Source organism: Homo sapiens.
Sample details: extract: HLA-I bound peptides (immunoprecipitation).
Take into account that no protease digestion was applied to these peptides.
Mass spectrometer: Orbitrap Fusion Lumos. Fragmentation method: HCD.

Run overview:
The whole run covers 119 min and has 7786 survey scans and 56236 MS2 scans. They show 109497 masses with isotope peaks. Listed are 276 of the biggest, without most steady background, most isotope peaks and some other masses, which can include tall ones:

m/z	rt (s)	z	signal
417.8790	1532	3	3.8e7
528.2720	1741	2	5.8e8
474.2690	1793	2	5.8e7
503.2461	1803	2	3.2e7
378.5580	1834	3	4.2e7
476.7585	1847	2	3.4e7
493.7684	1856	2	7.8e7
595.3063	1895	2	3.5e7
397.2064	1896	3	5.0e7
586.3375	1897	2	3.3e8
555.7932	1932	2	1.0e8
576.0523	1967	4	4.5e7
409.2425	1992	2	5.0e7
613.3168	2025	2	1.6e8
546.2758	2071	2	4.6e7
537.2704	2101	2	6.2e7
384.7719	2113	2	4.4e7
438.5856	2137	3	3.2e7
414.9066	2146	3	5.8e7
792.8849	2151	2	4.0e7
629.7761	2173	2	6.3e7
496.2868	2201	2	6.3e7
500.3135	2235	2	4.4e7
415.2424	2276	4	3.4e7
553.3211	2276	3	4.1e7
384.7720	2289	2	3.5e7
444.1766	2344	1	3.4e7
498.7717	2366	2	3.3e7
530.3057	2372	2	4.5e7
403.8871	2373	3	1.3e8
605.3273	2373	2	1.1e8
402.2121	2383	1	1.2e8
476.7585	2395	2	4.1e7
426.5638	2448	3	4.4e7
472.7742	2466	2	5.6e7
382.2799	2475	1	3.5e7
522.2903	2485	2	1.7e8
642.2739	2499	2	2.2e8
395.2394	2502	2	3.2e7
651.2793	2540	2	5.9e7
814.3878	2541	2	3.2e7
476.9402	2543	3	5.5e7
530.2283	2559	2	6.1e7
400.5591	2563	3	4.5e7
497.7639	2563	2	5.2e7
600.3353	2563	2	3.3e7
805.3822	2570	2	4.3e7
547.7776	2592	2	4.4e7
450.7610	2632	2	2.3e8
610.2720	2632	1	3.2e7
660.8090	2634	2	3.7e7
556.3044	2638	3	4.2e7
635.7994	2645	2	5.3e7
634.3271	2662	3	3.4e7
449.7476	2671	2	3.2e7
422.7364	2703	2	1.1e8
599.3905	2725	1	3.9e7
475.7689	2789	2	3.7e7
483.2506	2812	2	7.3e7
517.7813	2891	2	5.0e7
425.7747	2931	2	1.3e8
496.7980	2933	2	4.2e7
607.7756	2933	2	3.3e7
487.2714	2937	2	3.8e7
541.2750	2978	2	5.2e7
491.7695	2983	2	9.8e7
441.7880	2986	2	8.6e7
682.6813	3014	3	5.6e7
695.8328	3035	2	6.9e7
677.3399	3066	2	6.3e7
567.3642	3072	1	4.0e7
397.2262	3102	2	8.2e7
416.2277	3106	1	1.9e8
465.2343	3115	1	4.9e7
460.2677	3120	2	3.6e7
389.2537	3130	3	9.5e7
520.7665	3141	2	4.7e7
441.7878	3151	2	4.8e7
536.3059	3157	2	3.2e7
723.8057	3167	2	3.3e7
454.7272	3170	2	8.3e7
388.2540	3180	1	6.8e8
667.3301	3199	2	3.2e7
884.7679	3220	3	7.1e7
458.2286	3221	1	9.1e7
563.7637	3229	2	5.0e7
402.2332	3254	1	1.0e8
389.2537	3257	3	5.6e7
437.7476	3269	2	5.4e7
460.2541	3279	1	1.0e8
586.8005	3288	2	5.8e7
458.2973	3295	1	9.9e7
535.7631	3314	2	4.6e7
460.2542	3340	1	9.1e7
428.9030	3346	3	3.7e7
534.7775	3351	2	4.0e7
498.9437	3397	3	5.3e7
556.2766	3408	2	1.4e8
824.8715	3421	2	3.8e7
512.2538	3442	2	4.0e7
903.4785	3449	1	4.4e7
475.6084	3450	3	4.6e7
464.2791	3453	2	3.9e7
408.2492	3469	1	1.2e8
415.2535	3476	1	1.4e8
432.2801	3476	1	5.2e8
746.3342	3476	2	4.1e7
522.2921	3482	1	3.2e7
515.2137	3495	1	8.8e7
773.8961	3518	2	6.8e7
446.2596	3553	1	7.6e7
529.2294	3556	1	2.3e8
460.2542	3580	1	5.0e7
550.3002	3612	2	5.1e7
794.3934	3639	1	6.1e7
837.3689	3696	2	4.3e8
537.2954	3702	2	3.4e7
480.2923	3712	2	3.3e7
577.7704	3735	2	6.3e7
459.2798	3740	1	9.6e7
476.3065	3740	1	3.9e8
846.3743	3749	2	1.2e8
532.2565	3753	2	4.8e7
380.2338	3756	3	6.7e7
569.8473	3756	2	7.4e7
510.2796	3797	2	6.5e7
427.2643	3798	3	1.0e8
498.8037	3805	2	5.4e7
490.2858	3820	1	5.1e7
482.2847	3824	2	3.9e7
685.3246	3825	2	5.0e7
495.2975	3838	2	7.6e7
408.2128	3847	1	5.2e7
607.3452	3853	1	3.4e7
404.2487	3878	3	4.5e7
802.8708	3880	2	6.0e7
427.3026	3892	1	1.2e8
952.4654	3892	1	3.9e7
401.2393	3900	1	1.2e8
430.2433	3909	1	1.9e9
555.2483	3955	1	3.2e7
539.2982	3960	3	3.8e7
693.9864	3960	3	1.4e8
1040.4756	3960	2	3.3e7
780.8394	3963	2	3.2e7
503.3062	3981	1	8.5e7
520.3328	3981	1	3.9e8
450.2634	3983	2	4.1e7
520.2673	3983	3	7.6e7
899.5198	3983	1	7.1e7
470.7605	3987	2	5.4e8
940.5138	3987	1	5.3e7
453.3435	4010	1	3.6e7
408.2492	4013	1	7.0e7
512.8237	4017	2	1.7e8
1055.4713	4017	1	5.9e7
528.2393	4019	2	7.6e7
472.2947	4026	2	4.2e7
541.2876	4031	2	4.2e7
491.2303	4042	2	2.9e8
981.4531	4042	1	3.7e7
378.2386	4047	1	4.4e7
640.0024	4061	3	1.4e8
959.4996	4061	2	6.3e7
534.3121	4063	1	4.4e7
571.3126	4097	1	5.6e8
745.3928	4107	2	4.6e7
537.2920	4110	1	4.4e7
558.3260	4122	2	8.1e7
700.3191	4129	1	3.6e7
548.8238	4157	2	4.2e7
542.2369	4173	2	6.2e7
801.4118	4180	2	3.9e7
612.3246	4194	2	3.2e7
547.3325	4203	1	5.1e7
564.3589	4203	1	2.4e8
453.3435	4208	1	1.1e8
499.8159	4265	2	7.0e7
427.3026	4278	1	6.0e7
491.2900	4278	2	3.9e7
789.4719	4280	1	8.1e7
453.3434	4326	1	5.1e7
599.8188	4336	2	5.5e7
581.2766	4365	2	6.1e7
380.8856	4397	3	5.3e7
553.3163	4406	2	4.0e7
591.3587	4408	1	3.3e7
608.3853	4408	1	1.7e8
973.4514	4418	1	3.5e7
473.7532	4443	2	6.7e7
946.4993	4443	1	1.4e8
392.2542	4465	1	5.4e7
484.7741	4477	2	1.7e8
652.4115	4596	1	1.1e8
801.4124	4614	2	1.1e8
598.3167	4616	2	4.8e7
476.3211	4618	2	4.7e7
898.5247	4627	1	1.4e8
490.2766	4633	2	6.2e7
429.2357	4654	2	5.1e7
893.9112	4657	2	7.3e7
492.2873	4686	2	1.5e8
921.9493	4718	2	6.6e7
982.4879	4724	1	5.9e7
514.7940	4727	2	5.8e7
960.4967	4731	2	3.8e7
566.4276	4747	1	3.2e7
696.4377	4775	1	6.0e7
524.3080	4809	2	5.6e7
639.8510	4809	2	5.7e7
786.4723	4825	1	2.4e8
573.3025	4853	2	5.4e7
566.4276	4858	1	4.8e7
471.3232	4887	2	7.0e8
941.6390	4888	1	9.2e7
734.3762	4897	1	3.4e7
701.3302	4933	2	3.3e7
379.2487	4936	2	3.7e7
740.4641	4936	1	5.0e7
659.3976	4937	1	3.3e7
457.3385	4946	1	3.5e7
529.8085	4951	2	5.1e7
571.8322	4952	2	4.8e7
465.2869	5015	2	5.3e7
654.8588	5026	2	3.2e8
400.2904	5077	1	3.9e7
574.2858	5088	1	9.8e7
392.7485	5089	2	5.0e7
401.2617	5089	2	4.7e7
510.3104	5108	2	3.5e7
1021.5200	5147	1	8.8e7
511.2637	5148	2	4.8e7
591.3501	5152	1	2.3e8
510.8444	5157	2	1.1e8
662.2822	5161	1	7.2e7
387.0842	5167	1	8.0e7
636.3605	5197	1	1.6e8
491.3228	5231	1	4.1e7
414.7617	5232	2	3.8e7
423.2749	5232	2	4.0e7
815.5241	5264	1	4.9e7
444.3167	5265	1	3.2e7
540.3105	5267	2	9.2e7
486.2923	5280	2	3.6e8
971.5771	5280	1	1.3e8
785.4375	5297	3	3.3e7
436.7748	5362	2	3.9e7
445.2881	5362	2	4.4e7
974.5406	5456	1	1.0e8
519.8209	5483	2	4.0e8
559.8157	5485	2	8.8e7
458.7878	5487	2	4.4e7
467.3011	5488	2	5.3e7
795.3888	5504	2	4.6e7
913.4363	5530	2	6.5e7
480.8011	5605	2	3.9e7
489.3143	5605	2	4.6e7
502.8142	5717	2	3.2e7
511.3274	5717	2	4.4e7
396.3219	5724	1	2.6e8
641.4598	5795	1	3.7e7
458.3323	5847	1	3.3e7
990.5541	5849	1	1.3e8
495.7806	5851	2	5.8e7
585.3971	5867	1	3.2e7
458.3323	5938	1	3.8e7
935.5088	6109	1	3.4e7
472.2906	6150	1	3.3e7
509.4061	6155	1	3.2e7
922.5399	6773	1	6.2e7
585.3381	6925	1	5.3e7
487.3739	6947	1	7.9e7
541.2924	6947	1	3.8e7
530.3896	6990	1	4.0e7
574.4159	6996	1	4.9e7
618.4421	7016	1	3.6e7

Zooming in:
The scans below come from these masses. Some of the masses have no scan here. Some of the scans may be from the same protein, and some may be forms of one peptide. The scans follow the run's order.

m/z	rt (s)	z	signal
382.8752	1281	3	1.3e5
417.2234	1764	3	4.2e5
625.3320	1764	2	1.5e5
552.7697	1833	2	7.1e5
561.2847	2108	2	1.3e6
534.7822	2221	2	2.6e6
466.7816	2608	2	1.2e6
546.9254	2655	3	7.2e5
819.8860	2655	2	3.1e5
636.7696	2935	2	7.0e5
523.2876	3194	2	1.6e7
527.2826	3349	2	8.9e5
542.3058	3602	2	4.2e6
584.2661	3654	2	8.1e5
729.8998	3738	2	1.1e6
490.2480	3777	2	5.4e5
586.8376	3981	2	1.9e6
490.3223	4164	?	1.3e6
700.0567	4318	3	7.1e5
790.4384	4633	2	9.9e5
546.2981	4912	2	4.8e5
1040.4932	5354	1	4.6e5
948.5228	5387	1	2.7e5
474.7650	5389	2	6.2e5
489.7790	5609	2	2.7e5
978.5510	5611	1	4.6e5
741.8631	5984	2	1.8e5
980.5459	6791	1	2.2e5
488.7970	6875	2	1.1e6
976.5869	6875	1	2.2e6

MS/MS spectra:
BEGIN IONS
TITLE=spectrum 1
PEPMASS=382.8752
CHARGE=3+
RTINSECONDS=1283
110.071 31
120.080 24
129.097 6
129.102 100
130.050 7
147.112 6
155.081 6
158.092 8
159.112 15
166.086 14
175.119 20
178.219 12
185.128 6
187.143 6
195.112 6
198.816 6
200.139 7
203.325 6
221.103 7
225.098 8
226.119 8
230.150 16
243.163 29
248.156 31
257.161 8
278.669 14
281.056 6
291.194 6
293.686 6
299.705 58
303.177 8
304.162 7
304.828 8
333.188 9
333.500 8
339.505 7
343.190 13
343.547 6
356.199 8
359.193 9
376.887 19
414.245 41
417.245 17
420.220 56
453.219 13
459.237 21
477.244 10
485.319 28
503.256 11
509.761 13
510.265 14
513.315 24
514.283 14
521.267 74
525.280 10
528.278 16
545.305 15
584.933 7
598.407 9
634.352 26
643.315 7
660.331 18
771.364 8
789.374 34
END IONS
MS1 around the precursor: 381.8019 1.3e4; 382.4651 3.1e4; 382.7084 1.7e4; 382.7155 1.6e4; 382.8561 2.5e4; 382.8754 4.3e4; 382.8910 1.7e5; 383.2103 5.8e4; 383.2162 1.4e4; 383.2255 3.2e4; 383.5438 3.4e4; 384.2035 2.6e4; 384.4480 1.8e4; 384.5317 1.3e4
Fragment annotation:
417.245  y3 +ERL
545.305  y4 +Q
660.331  y5 +D
789.374  y6 +E
459.237  y7++ +K
509.761  y8++ +T
230.150  b2 +KT
528.278  y4-NH3
771.364  y6-H2O
510.265  y8++ 13C
Match: KTKEDQERL, 0.99

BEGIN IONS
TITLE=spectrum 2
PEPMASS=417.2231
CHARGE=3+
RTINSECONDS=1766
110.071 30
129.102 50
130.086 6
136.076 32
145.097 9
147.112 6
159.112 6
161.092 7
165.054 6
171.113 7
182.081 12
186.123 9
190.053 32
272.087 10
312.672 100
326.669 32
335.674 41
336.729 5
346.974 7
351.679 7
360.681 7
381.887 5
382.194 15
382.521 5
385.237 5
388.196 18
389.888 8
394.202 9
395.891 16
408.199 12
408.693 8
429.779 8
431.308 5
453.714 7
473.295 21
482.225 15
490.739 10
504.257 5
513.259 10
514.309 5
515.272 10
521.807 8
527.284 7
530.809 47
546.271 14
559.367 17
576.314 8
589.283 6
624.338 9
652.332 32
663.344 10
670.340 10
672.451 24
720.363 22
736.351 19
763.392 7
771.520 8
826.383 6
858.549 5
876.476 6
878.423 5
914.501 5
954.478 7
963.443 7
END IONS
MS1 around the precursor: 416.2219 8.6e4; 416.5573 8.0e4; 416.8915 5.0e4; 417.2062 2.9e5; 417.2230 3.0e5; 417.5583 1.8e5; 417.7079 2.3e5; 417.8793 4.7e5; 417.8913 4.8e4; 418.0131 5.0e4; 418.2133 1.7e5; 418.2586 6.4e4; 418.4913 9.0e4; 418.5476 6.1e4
Fragment annotation:
147.112  y1 +K
431.308  y3 +RK
559.367  y4 +Q
672.451  y5 +I
336.729  y5++
771.520  y6 +V
858.549  y7 +S
429.779  y7++
473.295  y8++ +S
530.809  y9++ +D
190.053  b1 +[Acetyl]-M[Oxidation]
129.102  y1-H2O
130.086  y1-NH3
521.807  y9-H2O++
395.891  prec-CH4SO+++
Match: [Acetyl]-M[Oxidation]DSSVIQRKK, 0.99

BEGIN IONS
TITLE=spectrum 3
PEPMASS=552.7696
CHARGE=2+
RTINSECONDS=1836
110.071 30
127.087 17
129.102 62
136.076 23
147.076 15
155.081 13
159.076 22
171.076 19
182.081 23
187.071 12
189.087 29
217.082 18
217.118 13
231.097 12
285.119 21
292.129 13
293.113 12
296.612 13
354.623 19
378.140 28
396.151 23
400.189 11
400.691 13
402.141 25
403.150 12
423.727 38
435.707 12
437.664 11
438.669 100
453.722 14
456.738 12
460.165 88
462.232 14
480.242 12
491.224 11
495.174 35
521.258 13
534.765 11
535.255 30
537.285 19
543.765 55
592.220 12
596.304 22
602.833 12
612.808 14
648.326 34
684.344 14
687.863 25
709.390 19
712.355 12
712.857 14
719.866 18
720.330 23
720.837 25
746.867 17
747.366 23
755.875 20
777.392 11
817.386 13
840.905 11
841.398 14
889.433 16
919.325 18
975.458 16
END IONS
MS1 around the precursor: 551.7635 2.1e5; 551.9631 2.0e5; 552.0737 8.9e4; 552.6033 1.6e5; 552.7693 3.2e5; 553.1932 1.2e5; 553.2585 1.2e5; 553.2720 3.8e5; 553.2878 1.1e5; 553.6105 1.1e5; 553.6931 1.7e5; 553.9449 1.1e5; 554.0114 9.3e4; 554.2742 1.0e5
Fragment annotation:
182.081  y1 +Y
596.304  y5
709.390  y6 +L
423.727  y7++ +H
396.151  b3 +EEH
462.232  b8++
292.129  y2-H2O
293.113  y2-NH3
378.140  b3-H2O
491.224  b4-H2O
777.392  b7-H2O
453.722  b8-NH3++
231.097  a2
543.765  prec-H2O++
110.071  Imm-H
136.076  Imm-Y
Match: EEHLKSAQY, 0.99

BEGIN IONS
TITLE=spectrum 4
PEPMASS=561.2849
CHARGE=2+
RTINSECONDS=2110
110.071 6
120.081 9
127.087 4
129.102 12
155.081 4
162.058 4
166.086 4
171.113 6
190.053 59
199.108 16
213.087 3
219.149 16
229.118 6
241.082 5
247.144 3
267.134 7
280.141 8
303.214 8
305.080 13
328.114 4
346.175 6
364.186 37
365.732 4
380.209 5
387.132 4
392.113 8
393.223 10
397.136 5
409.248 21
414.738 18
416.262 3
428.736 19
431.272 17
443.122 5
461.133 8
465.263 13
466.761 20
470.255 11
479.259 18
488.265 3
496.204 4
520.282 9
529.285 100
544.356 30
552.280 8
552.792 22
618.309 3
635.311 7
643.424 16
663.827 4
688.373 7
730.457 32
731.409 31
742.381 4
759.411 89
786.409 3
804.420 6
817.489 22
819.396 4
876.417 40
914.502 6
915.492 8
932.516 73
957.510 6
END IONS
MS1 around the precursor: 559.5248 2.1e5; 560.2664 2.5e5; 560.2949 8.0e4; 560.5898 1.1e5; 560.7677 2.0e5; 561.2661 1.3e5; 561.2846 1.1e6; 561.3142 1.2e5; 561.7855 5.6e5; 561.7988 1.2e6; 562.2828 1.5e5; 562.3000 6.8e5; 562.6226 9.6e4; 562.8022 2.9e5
Relative to scan 2, the neutral mass is about 128.09 Da lighter. Shared peaks include that scan's b1. Moved by the same mass: that scan's y3 to 303.214 (y2 here), y4 to 431.272 (y3 here), y5 to 544.356 (y4 here), y6 to 643.424 (y5 here), y7 to 730.457 (y6 here).
Fragment annotation:
303.214  y2 +RK
431.272  y3 +Q
544.356  y4 +I
643.424  y5 +V
730.457  y6 +S
365.732  y6++
817.489  y7 +S
409.248  y7++
932.516  y8 +D
466.761  y8++
190.053  b1 +[Acetyl]-M[Oxidation]
305.080  b2 +D
392.113  b3 +S
129.102  y1-H2O
914.502  y8-H2O
915.492  y8-NH3
241.082  b2-CH4SO
328.114  b3-CH4SO
461.133  b4-H2O
162.058  a1
529.285  prec-CH4SO++
552.280  prec-H2O++
Match: [Acetyl]-M[Oxidation]DSSVIQRK, 0.99

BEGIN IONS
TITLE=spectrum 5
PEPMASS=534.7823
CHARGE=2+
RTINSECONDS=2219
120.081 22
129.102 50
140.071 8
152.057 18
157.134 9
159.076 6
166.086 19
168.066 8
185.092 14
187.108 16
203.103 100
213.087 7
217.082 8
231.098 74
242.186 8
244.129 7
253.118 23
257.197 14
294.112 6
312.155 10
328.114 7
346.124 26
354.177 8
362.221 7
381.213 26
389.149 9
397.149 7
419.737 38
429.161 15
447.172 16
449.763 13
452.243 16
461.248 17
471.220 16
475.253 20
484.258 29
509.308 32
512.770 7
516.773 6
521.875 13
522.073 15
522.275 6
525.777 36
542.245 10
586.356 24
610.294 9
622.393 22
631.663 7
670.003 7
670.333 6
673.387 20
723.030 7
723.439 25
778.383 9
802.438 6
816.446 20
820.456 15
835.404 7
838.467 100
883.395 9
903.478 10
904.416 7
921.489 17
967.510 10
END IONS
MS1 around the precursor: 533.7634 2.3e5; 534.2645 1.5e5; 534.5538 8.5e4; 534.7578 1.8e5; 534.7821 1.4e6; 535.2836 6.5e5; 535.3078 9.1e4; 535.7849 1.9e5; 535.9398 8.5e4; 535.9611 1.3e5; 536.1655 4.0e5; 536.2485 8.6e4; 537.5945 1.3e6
Fragment annotation:
166.086  y1 +F
253.118  y2 +S
381.213  y3 +K
509.308  y4 +K
622.393  y5 +I
723.439  y6 +T
362.221  y6++
838.467  y7 +D
419.737  y7++
967.510  y8 +E
484.258  y8++
231.098  b2 +TE
346.124  b3 +D
447.172  b4 +T
816.446  b7 +IKK
903.478  b8 +S
452.243  b8++
820.456  y7-H2O
475.253  y8-H2O++
213.087  b2-H2O
328.114  b3-H2O
429.161  b4-H2O
542.245  b5-H2O
203.103  a2
525.777  prec-H2O++
217.082  internal DT
242.186  internal IK
257.197  internal KK
120.081  Imm-F
Match: TEDTIKKSF, 0.99

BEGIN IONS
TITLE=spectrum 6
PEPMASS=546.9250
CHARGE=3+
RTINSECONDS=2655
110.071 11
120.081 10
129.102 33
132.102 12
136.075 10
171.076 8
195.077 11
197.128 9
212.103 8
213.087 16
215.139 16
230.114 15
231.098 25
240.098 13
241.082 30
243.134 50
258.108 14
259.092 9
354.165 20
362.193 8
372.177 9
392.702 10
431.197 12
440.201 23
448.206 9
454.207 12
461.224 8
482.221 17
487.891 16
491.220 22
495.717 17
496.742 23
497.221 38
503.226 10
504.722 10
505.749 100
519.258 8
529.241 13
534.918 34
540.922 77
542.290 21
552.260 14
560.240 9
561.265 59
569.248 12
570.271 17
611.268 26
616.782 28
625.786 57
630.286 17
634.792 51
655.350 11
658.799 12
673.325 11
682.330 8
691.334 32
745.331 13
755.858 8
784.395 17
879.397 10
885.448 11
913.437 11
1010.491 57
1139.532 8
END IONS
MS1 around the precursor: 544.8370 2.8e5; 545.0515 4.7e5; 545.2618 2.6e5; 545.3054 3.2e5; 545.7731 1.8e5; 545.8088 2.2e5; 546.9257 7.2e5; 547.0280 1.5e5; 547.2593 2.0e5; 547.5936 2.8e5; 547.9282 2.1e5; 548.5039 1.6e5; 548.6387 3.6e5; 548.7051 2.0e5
Fragment annotation:
132.102  y1 +L
362.193  y3 +TE
655.350  y5 +RH
784.395  y6 +E
392.702  y6++
913.437  y7 +E
1010.491  y8 +P
505.749  y8++
1139.532  y9 +E
570.271  y9++
634.792  y10++ +E
691.334  y11++ +L
461.224  y11+++
755.858  y12++ +E
258.108  b2 +QE
243.134  y2-H2O
496.742  y8-H2O++
561.265  y9-H2O++
625.786  y10-H2O++
682.330  y11-H2O++
240.098  b2-H2O
241.082  b2-NH3
354.165  b3-NH3
482.221  b4-H2O
611.268  b5-H2O
630.286  b10-H2O++
745.331  b12-H2O++
230.114  a2
540.922  prec-H2O+++
213.087  internal TE-H2O
231.098  internal TE
259.092  internal EE
372.177  internal ELE
110.071  Imm-H
Match: QELEEPEERHTEL, 0.99

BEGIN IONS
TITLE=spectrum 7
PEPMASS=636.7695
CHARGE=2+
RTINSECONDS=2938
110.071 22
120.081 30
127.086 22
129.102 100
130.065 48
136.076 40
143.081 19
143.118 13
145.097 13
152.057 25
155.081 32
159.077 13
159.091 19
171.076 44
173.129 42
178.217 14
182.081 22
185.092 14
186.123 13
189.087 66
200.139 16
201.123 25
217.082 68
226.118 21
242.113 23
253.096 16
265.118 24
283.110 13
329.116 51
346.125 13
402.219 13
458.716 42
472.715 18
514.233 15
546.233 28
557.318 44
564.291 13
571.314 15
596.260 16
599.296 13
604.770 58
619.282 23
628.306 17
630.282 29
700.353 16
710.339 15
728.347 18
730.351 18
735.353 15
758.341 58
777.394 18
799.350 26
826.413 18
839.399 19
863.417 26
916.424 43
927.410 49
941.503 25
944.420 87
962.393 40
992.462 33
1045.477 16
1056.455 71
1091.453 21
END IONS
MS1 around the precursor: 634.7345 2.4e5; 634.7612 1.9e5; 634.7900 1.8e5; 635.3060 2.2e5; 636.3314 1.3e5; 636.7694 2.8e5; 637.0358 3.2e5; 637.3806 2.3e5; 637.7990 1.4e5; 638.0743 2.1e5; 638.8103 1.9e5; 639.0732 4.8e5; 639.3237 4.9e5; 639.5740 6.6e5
Fragment annotation:
182.081  y1 +Y
329.116  y2 +M[Oxidation]
799.350  y5 +RQW
927.410  y6 +Q
1056.455  y7 +E
217.082  b2 +SE
346.125  b3 +E
630.282  b5 +QR
758.341  b6 +Q
944.420  b7 +W
472.715  b7++
1091.453  b8 +M[Oxidation]
546.233  b8++
265.118  y2-CH4SO
735.353  y5-CH4SO
863.417  y6-CH4SO
992.462  y7-CH4SO
189.087  a2
730.351  a6
916.424  a7
604.770  prec-CH4SO++
136.076  Imm-Y
159.091  Imm-W
Match: SEEQRQWM[Oxidation]Y, 0.99

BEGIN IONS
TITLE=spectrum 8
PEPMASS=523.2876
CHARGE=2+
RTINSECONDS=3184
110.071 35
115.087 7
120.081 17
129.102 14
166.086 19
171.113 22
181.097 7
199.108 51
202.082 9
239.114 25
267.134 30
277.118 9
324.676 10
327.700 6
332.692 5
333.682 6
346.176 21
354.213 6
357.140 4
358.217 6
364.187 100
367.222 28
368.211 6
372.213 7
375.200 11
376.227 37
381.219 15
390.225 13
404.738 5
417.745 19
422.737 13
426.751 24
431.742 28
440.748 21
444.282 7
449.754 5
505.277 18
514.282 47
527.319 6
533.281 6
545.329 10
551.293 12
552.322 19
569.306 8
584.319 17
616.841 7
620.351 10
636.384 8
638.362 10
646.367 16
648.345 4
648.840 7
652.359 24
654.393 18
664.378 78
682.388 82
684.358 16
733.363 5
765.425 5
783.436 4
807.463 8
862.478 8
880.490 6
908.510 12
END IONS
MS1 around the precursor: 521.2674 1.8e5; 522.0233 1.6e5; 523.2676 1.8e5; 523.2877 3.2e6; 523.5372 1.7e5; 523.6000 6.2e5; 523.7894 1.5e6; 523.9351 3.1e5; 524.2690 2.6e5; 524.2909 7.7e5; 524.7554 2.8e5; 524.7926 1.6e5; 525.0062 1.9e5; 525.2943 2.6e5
Fragment annotation:
166.086  y1 +F
267.134  y2 +T
364.187  y3 +P
807.463  y7
908.510  y8 +T
239.114  b2 +HT
569.306  b5 +KTT
682.388  b6 +L
390.225  b7++ +P
880.490  b8 +T
440.748  b8++
346.176  y3-H2O
551.293  b5-H2O
664.378  b6-H2O
332.692  b6-H2O++
381.219  b7-H2O++
862.478  b8-H2O
431.742  b8-H2O++
654.393  a6
514.282  prec-H2O++
171.113  internal PT-CO
181.097  internal PT-H2O
199.108  internal PT
444.282  internal KTTL
110.071  Imm-H
120.081  Imm-F
Match: HTKTTLPTF, 0.99

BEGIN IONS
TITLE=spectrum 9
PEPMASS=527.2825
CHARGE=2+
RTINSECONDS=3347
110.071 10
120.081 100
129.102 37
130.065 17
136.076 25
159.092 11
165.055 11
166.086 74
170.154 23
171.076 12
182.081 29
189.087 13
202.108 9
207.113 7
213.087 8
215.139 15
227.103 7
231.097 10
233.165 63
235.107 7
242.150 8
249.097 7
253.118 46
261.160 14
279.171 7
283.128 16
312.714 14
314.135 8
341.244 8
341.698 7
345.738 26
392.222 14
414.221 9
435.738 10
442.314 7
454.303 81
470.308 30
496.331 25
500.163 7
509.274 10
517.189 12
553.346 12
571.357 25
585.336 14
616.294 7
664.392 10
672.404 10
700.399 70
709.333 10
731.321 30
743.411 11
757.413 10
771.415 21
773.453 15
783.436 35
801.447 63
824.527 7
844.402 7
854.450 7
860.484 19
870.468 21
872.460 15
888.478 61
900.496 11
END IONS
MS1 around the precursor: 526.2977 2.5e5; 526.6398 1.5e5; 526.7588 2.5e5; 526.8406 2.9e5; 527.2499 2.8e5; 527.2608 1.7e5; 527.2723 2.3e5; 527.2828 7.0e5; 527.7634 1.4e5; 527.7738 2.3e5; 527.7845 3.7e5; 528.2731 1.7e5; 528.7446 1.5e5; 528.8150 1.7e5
Fragment annotation:
166.086  y1 +F
253.118  y2 +S
470.308  b4
571.357  b5 +T
700.399  b6 +E
801.447  b7 +T
888.478  b8 +S
235.107  y2-H2O
553.346  b5-H2O
341.698  b6-H2O++
783.436  b7-H2O
392.222  b7-H2O++
870.468  b8-H2O
435.738  b8-H2O++
442.314  a4
672.404  a6
773.453  a7
860.484  a8
171.076  internal TS-H2O
189.087  internal TS
213.087  internal TE-H2O
215.139  internal TI
231.097  internal TE
120.081  Imm-F
Match: RTIVTETSF, 0.99

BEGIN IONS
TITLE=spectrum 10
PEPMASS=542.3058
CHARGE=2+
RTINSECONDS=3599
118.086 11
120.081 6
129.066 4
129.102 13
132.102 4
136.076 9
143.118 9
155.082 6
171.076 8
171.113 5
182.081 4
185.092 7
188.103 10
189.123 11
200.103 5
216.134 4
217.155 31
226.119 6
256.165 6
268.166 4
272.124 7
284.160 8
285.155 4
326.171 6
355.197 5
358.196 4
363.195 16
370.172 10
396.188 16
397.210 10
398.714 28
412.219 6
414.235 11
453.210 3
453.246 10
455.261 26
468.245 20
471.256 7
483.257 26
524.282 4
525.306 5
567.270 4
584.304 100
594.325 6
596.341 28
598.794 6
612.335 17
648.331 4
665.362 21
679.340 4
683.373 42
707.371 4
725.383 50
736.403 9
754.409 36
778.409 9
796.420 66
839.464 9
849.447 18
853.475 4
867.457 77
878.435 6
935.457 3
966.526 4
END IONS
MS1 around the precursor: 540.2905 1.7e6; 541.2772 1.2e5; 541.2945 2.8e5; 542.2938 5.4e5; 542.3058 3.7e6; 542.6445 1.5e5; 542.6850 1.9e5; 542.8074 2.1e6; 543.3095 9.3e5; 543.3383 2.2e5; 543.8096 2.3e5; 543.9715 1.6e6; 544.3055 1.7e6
Fragment annotation:
118.086  y1 +V
217.155  y2 +V
185.092  b2 +[Acetyl]-AA
272.124  b3 +S
596.341  b6 +KPV
725.383  b7 +E
363.195  b7++
796.420  b8 +A
398.714  b8++
867.457  b9 +A
966.526  b10 +V
707.371  b7-H2O
778.409  b8-H2O
849.447  b9-H2O
839.464  a9
326.171  internal PVE
397.210  internal PVEA
468.245  internal PVEAA
Match: [Acetyl]-AASKPVEAAVV, 0.99

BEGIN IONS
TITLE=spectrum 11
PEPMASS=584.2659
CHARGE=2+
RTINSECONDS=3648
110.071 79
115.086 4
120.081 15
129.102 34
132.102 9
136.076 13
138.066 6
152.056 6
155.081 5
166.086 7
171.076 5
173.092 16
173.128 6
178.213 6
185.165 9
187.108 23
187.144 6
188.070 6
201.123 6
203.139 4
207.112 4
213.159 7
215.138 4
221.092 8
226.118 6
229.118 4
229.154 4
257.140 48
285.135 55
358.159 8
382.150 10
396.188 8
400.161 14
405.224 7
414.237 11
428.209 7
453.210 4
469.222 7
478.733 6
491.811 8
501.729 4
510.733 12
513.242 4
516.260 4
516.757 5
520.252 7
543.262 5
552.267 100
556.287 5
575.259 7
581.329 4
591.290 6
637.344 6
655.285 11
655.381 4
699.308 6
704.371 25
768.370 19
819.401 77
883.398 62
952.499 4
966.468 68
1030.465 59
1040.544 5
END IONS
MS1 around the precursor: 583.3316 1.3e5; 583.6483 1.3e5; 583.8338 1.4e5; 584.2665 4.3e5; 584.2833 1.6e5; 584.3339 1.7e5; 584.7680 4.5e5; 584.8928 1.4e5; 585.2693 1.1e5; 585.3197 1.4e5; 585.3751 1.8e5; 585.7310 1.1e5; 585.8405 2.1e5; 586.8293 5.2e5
Fragment annotation:
166.086  y1 +F
469.222  y3 +RM[Oxidation]
655.285  y5 +AD
768.370  y6 +L
883.398  y7 +D
1030.465  y8 +F
285.135  b2 +HF
400.161  b3 +D
513.242  b4 +L
699.308  b6 +AD
428.209  b7++ +R
501.729  b8++ +M[Oxidation]
405.224  y3-CH4SO
520.252  y4-CH4SO
591.290  y5-CH4SO
704.371  y6-CH4SO
819.401  y7-CH4SO
966.468  y8-CH4SO
382.150  b3-H2O
257.140  a2
552.267  prec-CH4SO++
575.259  prec-H2O++
201.123  internal DL-CO
229.118  internal DL
110.071  Imm-H
120.081  Imm-F
Match: HFDLADRM[Oxidation]F, 0.99

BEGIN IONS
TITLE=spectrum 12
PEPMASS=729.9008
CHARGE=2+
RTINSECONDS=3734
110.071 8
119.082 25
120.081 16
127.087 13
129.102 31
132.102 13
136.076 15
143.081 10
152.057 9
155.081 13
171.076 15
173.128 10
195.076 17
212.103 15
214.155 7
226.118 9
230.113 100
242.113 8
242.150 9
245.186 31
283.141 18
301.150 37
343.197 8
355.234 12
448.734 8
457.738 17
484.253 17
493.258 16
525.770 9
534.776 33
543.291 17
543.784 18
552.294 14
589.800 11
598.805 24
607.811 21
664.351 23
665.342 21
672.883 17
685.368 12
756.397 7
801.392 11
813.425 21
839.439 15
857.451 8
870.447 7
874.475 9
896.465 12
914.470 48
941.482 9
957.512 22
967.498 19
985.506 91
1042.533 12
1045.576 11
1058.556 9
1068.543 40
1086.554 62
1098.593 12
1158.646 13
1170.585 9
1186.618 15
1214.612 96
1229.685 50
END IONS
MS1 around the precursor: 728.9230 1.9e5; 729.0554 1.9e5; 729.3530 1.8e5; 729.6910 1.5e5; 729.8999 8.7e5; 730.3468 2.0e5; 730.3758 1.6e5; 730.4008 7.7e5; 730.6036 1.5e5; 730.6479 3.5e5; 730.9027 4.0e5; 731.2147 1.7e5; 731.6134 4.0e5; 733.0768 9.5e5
Fragment annotation:
132.102  y1 +L
245.186  y2 +L
1158.646  y10
1229.685  y11 +A
230.113  b2 +TQ
301.150  b3 +A
685.368  b6 +LDR
813.425  b7 +Q
914.470  b8 +T
457.738  b8++
985.506  b9 +A
493.258  b9++
1086.554  b10 +T
543.784  b10++
1214.612  b11 +Q
607.811  b11++
664.351  b12++ +L
355.234  y3-H2O
212.103  b2-H2O
283.141  b3-H2O
896.465  b8-H2O
448.734  b8-H2O++
967.498  b9-H2O
484.253  b9-H2O++
1068.543  b10-H2O
534.776  b10-H2O++
598.805  b11-H2O++
957.512  a9
1058.556  a10
1186.618  a11
214.155  internal QL-CO
242.150  internal QL
343.197  internal TQL
Match: TQALDRQTATQLL, 0.99

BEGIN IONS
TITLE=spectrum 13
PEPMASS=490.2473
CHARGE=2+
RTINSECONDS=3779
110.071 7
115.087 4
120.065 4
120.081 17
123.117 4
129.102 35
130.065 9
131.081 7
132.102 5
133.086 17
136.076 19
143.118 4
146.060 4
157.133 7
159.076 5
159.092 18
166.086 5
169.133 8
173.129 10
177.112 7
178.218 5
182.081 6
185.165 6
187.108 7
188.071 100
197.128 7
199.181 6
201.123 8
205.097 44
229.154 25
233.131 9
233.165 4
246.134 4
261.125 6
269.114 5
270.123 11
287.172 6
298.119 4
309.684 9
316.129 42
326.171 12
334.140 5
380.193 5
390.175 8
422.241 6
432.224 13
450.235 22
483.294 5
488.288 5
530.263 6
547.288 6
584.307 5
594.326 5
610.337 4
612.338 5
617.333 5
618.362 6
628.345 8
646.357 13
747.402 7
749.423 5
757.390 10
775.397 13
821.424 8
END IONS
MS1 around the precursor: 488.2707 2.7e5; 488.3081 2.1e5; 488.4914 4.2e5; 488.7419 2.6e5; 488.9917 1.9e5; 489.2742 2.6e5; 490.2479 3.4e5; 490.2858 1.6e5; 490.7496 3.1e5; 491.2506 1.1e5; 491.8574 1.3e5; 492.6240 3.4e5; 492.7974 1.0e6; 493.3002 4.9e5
Fragment annotation:
205.097  y1 +W
334.140  y2 +E
530.263  y4 +PV
821.424  y6 +KY
159.076  b2 +GT
287.172  b3 +K
450.235  b4 +Y
547.288  b5 +P
646.357  b6 +V
775.397  b7 +E
316.129  y2-H2O
432.224  b4-H2O
628.345  b6-H2O
757.390  b7-H2O
131.081  a2
422.241  a4
618.362  a6
747.402  a7
326.171  internal PVE
488.288  internal KYPV
136.076  Imm-Y
159.092  Imm-W
Match: GTKYPVEW, 0.99

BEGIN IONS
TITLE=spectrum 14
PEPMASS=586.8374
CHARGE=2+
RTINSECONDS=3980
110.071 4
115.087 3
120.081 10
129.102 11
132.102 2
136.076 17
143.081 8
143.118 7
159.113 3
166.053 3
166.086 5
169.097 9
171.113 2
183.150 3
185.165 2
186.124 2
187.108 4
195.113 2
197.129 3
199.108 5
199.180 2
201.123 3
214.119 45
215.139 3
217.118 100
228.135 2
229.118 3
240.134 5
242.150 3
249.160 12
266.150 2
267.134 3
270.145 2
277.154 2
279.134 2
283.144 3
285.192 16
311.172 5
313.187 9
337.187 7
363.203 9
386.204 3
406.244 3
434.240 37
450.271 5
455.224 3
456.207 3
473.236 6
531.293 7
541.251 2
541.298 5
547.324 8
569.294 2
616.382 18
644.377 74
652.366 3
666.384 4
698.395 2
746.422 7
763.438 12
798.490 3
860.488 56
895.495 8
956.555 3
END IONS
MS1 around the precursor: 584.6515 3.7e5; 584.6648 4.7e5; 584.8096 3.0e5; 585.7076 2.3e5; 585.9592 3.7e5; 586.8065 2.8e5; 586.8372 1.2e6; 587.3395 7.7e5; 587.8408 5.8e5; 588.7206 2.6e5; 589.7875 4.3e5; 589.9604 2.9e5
Fragment annotation:
217.118  y2 +PT
666.384  y7
763.438  y8 +P
860.488  y9 +P
143.081  b2 +AA
214.119  b3 +A
313.187  b4 +V
746.422  b9
956.555  b11 +PI
199.108  y2-H2O
115.087  a2
186.124  a3
285.192  a4
143.118  internal AV-CO
169.097  internal PA
171.113  internal AV
195.113  internal PP
197.129  internal VP
240.134  internal PAA
242.150  internal AAV
266.150  internal PPA
337.187  internal PPAA
363.203  internal PPPA
434.240  internal PPPAA
450.271  internal PAAPI
531.293  internal PPPAAP
547.324  internal PPAAPI
Match: AAAVPPPAAPIPT, 0.98

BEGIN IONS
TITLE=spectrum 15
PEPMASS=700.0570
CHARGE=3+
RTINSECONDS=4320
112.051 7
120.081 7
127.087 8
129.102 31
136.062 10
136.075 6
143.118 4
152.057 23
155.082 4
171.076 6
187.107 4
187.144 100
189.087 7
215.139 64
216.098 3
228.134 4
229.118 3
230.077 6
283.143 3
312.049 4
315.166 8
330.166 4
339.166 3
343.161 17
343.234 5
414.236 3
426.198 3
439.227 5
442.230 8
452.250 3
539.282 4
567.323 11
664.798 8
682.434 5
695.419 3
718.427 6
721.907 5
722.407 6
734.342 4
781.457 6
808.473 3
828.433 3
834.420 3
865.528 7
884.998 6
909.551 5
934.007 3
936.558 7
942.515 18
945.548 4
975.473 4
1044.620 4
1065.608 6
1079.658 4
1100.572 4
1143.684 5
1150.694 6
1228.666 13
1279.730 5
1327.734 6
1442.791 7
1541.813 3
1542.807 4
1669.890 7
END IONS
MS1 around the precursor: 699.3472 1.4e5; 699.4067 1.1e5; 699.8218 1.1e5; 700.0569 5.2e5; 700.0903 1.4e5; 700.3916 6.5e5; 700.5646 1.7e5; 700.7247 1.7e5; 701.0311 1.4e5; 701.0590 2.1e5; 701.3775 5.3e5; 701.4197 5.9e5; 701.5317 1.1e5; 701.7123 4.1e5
Fragment annotation:
343.234  y3 +KPV
781.457  y7
909.551  y8 +K
1079.658  y10 +GL
1150.694  y11 +A
1279.730  y12 +E
1442.791  y13 +Y
721.907  y13++
884.998  y17++
215.139  b2 +TL
330.166  b3 +D
942.515  b18++
426.198  b5-H2O
539.282  b6-H2O
934.007  b18-NH3++
187.144  a2
228.134  internal NL
229.118  internal LD
230.077  internal DGG
343.161  internal LDGG
439.227  internal PNNL
567.323  internal PNNLK
136.075  Imm-Y
722.407  y13++ 13C
Match: TLDGGLVYEAGLKPNNLKPV, 0.99

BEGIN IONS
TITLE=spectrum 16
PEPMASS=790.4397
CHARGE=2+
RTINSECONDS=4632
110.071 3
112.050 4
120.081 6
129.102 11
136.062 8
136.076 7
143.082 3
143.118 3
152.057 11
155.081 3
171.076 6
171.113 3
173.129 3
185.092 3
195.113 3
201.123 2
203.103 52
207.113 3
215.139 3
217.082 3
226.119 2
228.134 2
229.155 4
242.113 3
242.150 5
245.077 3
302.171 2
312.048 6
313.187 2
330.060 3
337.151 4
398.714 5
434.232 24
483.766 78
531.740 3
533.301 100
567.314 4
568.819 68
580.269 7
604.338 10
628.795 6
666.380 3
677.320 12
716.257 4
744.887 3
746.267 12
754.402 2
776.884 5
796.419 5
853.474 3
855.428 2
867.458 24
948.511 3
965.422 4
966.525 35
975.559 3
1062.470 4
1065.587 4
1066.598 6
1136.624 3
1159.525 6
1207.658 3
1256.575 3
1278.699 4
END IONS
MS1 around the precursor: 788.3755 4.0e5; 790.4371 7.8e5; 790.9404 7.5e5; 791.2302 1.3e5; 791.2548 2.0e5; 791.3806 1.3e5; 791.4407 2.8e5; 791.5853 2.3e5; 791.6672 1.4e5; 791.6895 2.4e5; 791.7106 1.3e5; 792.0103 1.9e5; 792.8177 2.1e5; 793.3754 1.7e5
Against scan 10, this peptide measures about 496.27 Da heavier. Recurring here: scan 10's b2, b8, b8++, b9 and b10.
Fragment annotation:
203.103  y2 +PS
302.171  y3 +V
185.092  b2 +[Acetyl]-AA
796.419  b8
398.714  b8++
867.458  b9 +A
434.232  b9++
966.525  b10 +V
483.766  b10++
1065.587  b11 +V
533.301  b11++
1136.624  b12 +A
568.819  b12++
1207.658  b13 +A
604.338  b13++
1278.699  b14 +A
948.511  b10-H2O
143.082  internal AA
143.118  internal AV-CO
171.113  internal AV
242.150  internal AAV
313.187  internal SKP
567.314  internal PVEAAV
Match: [Acetyl]-AASKPVEAAVVAAAVPS, 0.98

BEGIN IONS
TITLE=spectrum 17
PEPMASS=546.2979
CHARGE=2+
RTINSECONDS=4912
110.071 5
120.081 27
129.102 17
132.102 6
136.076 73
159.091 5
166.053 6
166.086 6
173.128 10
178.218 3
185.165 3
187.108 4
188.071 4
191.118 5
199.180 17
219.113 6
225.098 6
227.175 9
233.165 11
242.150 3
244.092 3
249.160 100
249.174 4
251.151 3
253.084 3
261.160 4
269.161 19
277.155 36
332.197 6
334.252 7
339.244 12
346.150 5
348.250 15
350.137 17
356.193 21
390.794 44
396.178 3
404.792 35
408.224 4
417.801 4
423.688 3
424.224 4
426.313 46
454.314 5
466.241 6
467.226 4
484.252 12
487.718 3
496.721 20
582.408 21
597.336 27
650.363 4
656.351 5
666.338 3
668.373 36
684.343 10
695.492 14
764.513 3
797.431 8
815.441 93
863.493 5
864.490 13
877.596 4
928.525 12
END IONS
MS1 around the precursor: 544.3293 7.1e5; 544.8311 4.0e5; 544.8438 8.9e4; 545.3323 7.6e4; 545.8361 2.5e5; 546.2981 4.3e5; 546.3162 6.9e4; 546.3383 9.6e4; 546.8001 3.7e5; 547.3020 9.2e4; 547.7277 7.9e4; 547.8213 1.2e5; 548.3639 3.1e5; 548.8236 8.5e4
Fragment annotation:
132.102  y1 +L
269.161  y2 +H
356.193  y3 +S
484.252  y4 +Q
597.336  y5 +L
668.373  y6 +A
815.441  y7 +F
408.224  y7++
928.525  y8 +L
277.155  b2 +YL
424.224  b3 +F
251.151  y2-H2O
466.241  y4-H2O
467.226  y4-NH3
650.363  y6-H2O
797.431  y7-H2O
249.160  a2
191.118  internal FA-CO
219.113  internal FA
225.098  internal SH
233.165  internal LF-CO
242.150  internal LQ
261.160  internal LF
332.197  internal LFA
110.071  Imm-H
120.081  Imm-F
136.076  Imm-Y
Match: YLFALQSHL, 0.99

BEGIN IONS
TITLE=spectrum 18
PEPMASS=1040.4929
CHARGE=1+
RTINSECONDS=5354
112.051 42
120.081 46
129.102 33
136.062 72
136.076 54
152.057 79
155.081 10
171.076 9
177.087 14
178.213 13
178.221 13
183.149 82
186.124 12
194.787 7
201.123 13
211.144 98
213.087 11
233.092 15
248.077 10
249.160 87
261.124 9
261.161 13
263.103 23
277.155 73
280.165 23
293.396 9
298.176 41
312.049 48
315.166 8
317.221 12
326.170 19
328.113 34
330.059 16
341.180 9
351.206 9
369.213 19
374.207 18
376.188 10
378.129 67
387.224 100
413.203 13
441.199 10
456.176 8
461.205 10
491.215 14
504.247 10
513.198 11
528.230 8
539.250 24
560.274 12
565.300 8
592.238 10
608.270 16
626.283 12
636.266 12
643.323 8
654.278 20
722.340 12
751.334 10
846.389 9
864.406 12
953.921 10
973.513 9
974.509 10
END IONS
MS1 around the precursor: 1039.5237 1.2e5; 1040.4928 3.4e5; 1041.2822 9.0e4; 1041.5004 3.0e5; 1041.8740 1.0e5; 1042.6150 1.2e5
Fragment annotation:
177.087  y2 +SA
387.224  y4 +PL
277.155  b2 +YL
539.250  b4 +FD
654.278  b5 +D
751.334  b6 +P
864.406  b7 +L
369.213  y4-H2O
636.266  b5-H2O
249.160  a2
626.283  a5
280.165  internal PLS-H2O
298.176  internal PLS
326.170  internal DPL
328.113  internal DDP
376.188  internal LFD
378.129  internal FDD
413.203  internal DPLS
441.199  internal DDPL
491.215  internal LFDD
120.081  Imm-F
136.076  Imm-Y
Match: YLFDDPLSA, 0.99

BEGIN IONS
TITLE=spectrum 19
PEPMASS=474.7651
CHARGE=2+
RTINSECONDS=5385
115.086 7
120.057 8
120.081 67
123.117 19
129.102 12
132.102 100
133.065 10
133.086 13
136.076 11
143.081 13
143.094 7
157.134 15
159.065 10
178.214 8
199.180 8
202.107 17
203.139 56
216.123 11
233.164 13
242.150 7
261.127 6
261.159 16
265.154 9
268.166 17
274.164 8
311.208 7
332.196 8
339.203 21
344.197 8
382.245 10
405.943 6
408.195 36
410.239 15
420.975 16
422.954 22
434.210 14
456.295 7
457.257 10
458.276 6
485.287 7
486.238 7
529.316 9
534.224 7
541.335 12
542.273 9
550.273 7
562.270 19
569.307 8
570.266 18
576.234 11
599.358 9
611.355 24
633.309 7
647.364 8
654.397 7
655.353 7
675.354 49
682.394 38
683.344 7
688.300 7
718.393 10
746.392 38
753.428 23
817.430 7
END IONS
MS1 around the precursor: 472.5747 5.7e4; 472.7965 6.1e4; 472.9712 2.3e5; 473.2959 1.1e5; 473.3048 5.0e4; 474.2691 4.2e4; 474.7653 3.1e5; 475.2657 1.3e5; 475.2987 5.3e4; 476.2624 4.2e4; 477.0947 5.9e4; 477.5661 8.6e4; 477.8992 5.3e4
Fragment annotation:
132.102  y1 +L
203.139  y2 +A
541.335  y6
261.159  b2 +FL
408.195  b3 +M[Oxidation]
562.270  b5 +PG
675.354  b6 +L
746.392  b7 +A
817.430  b8 +A
344.197  b3-CH4SO
611.355  b6-CH4SO
682.394  b7-CH4SO
753.428  b8-CH4SO
233.164  a2
718.393  a7
115.086  internal AA-CO
143.081  internal AA
242.150  internal GLA
261.127  internal LM[Oxidation]
268.166  internal PGL
339.203  internal PGLA
410.239  internal PGLAA
120.081  Imm-F
Match: FLM[Oxidation]PGLAAL, 0.99

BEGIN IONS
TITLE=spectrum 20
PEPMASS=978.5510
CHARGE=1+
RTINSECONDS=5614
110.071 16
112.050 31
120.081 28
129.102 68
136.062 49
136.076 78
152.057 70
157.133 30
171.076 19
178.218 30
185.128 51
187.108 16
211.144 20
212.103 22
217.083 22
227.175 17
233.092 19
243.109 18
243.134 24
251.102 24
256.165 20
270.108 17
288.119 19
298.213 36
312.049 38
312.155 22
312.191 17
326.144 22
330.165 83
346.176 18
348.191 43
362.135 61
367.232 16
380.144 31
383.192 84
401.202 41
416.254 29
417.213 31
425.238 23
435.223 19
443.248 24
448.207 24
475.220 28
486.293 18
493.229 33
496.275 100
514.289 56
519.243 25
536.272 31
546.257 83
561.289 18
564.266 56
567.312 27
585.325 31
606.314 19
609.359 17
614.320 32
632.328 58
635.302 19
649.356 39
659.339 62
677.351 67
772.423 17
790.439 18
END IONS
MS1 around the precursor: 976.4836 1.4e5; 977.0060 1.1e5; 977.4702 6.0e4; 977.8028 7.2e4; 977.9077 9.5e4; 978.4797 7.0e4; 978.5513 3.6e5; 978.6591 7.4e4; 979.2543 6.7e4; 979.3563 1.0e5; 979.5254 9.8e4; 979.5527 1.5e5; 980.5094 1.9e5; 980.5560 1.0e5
Fragment annotation:
185.128  b2 +AL
348.191  b3 +Y
435.223  b4 +S
564.266  b5 +E
677.351  b6 +L
790.439  b7 +L
417.213  b4-H2O
546.257  b5-H2O
659.339  b6-H2O
772.423  b7-H2O
157.133  a2
536.272  a5
649.356  a6
298.213  internal LLA
312.155  internal SEL-H2O
330.165  internal SEL
362.135  internal YSE-H2O
380.144  internal YSE
443.248  internal SELL
493.229  internal LYSE
136.076  Imm-Y
Match: ALYSELLAV, 0.98

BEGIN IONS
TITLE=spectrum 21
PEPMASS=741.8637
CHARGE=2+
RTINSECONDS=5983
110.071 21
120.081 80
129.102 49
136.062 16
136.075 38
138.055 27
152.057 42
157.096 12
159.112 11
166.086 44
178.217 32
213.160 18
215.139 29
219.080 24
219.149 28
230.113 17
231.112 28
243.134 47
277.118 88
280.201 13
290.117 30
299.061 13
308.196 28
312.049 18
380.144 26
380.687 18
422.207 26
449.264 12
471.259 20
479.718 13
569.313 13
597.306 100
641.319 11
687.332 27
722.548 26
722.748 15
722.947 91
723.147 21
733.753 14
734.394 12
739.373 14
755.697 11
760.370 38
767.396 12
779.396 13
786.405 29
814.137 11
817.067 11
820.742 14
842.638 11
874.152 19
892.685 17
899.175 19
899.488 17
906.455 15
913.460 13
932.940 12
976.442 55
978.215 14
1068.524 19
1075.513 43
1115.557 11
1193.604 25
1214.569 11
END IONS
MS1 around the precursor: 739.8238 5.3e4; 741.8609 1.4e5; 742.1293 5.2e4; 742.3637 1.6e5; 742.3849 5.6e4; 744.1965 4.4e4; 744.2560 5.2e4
Fragment annotation:
166.086  y1 +F
1193.604  y10
219.080  b2 +AM[Oxidation]
290.117  b3 +A
597.306  b6 +PPI
760.370  b7 +Y
976.442  b9 +TD
1075.513  b10 +V
277.118  y2-H2O
569.313  a6
308.196  internal PPI
380.144  internal YTD
471.259  internal PPIY
687.332  internal PPIYTD
120.081  Imm-F
136.075  Imm-Y
Match: AM[Oxidation]APPIYTDVLEF, 0.99

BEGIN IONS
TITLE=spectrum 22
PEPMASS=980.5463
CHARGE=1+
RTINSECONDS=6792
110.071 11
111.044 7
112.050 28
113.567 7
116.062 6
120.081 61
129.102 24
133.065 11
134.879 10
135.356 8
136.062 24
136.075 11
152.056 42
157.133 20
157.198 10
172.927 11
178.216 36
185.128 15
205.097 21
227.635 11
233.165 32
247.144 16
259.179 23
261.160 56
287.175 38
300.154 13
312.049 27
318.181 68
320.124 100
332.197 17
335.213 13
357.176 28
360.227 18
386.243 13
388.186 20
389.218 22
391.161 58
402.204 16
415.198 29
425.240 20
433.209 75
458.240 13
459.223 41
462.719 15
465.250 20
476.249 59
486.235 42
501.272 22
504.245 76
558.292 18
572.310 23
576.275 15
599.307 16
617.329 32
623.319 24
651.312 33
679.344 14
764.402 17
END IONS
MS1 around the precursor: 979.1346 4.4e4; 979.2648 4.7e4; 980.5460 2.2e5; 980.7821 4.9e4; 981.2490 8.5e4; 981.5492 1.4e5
Fragment annotation:
185.128  b2 +AL
300.154  b3 +D
357.176  b4 +G
504.245  b5 +F
617.329  b6 +L
764.402  b7 +F
486.235  b5-H2O
157.133  a2
476.249  a5
318.181  internal GFL
320.124  internal DGF
360.227  internal LFV
433.209  internal LDGF
465.250  internal GFLF
120.081  Imm-F
Match: ALDGFLFVV, 0.99

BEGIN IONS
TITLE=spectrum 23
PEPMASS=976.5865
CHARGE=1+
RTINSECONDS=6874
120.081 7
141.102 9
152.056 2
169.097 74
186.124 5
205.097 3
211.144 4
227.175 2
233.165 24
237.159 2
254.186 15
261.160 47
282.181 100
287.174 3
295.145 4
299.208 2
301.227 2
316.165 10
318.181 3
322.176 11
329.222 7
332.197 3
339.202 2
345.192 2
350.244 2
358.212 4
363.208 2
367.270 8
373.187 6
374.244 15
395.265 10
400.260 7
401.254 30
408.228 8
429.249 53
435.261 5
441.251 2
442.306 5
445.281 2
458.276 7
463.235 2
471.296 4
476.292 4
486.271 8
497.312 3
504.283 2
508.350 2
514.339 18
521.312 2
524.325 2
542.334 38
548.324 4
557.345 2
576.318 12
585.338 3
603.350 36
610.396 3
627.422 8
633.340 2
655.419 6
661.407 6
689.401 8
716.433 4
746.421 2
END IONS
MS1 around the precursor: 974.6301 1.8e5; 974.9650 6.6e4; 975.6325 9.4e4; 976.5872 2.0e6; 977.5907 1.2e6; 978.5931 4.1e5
Fragment annotation:
322.176  y3 +FGV
435.261  y4 +I
603.350  y6 +PA
716.433  y7 +L
261.160  b2 +FL
374.244  b3 +L
471.296  b4 +P
542.334  b5 +A
655.419  b6 +I
524.325  b5-H2O
233.165  a2
514.339  a5
627.422  a6
282.181  internal LPA
318.181  internal IFG
332.197  internal AIF
395.265  internal LLPA
429.249  internal PAIF
486.271  internal PAIFG
120.081  Imm-F
Match: FLLPAIFGV, 0.99

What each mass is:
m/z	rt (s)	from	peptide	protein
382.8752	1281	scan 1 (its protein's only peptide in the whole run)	KTKEDQERL	RNASEL (rests on one peptide)
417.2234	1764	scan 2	[Acetyl]-M[Oxidation]DSSVIQRKK	KMO
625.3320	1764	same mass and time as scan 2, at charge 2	[Acetyl]-M[Oxidation]DSSVIQRKK	KMO
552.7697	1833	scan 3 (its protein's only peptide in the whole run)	EEHLKSAQY	KAT8 (rests on one peptide)
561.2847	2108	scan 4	[Acetyl]-M[Oxidation]DSSVIQRK	KMO
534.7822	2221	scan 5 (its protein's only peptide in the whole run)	TEDTIKKSF	RBM47 (rests on one peptide)
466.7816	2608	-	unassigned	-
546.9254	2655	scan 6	QELEEPEERHTEL	CES2
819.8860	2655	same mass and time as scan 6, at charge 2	QELEEPEERHTEL	CES2
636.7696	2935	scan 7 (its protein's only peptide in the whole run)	SEEQRQWM[Oxidation]Y	SH3BGRL2 (rests on one peptide)
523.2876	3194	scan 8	HTKTTLPTF	SNX5
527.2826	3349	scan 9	RTIVTETSF	TBC1D9
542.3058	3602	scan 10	[Acetyl]-AASKPVEAAVV	TOMM70
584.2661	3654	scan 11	HFDLADRM[Oxidation]F	WDFY3
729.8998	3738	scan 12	TQALDRQTATQLL	RPL7A
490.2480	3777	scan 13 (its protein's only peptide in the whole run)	GTKYPVEW	ZC2HC1A (rests on one peptide)
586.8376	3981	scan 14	AAAVPPPAAPIPT	DLST
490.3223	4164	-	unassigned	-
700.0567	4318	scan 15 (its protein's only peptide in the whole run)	TLDGGLVYEAGLKPNNLKPV	TF of Bos taurus, a contaminant (rests on one peptide)
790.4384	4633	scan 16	[Acetyl]-AASKPVEAAVVAAAVPS	TOMM70
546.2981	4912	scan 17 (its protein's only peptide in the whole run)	YLFALQSHL	DDHD2 (or a close relative) (rests on one peptide)
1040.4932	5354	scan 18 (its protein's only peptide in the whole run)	YLFDDPLSA	ABCC1 (rests on one peptide)
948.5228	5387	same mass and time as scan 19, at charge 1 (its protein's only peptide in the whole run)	FLM[Oxidation]PGLAAL	SLC22A23 (rests on one peptide)
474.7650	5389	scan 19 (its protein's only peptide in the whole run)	FLM[Oxidation]PGLAAL	SLC22A23 (rests on one peptide)
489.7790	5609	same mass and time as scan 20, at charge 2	ALYSELLAV	UBR5
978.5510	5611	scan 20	ALYSELLAV	UBR5
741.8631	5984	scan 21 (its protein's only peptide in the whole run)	AM[Oxidation]APPIYTDVLEF	CYC1 (rests on one peptide)
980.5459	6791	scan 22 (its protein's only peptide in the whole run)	ALDGFLFVV	NCOA3 (rests on one peptide)
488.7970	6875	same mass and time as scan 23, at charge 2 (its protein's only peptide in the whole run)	FLLPAIFGV	SLC17A1 (rests on one peptide)
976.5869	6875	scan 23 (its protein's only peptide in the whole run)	FLLPAIFGV	SLC17A1 (rests on one peptide)

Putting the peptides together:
- Scans 2 and 4: 2 peptides of Kynurenine 3-monooxygenase (KMO, O15229). These scans cover residues 1-10 of its 486 residues.
- Scans 10 and 16: 2 peptides of Mitochondrial import receptor subunit TOM70 (TOMM70, O94826). These scans cover residues 2-18 of its 608 residues.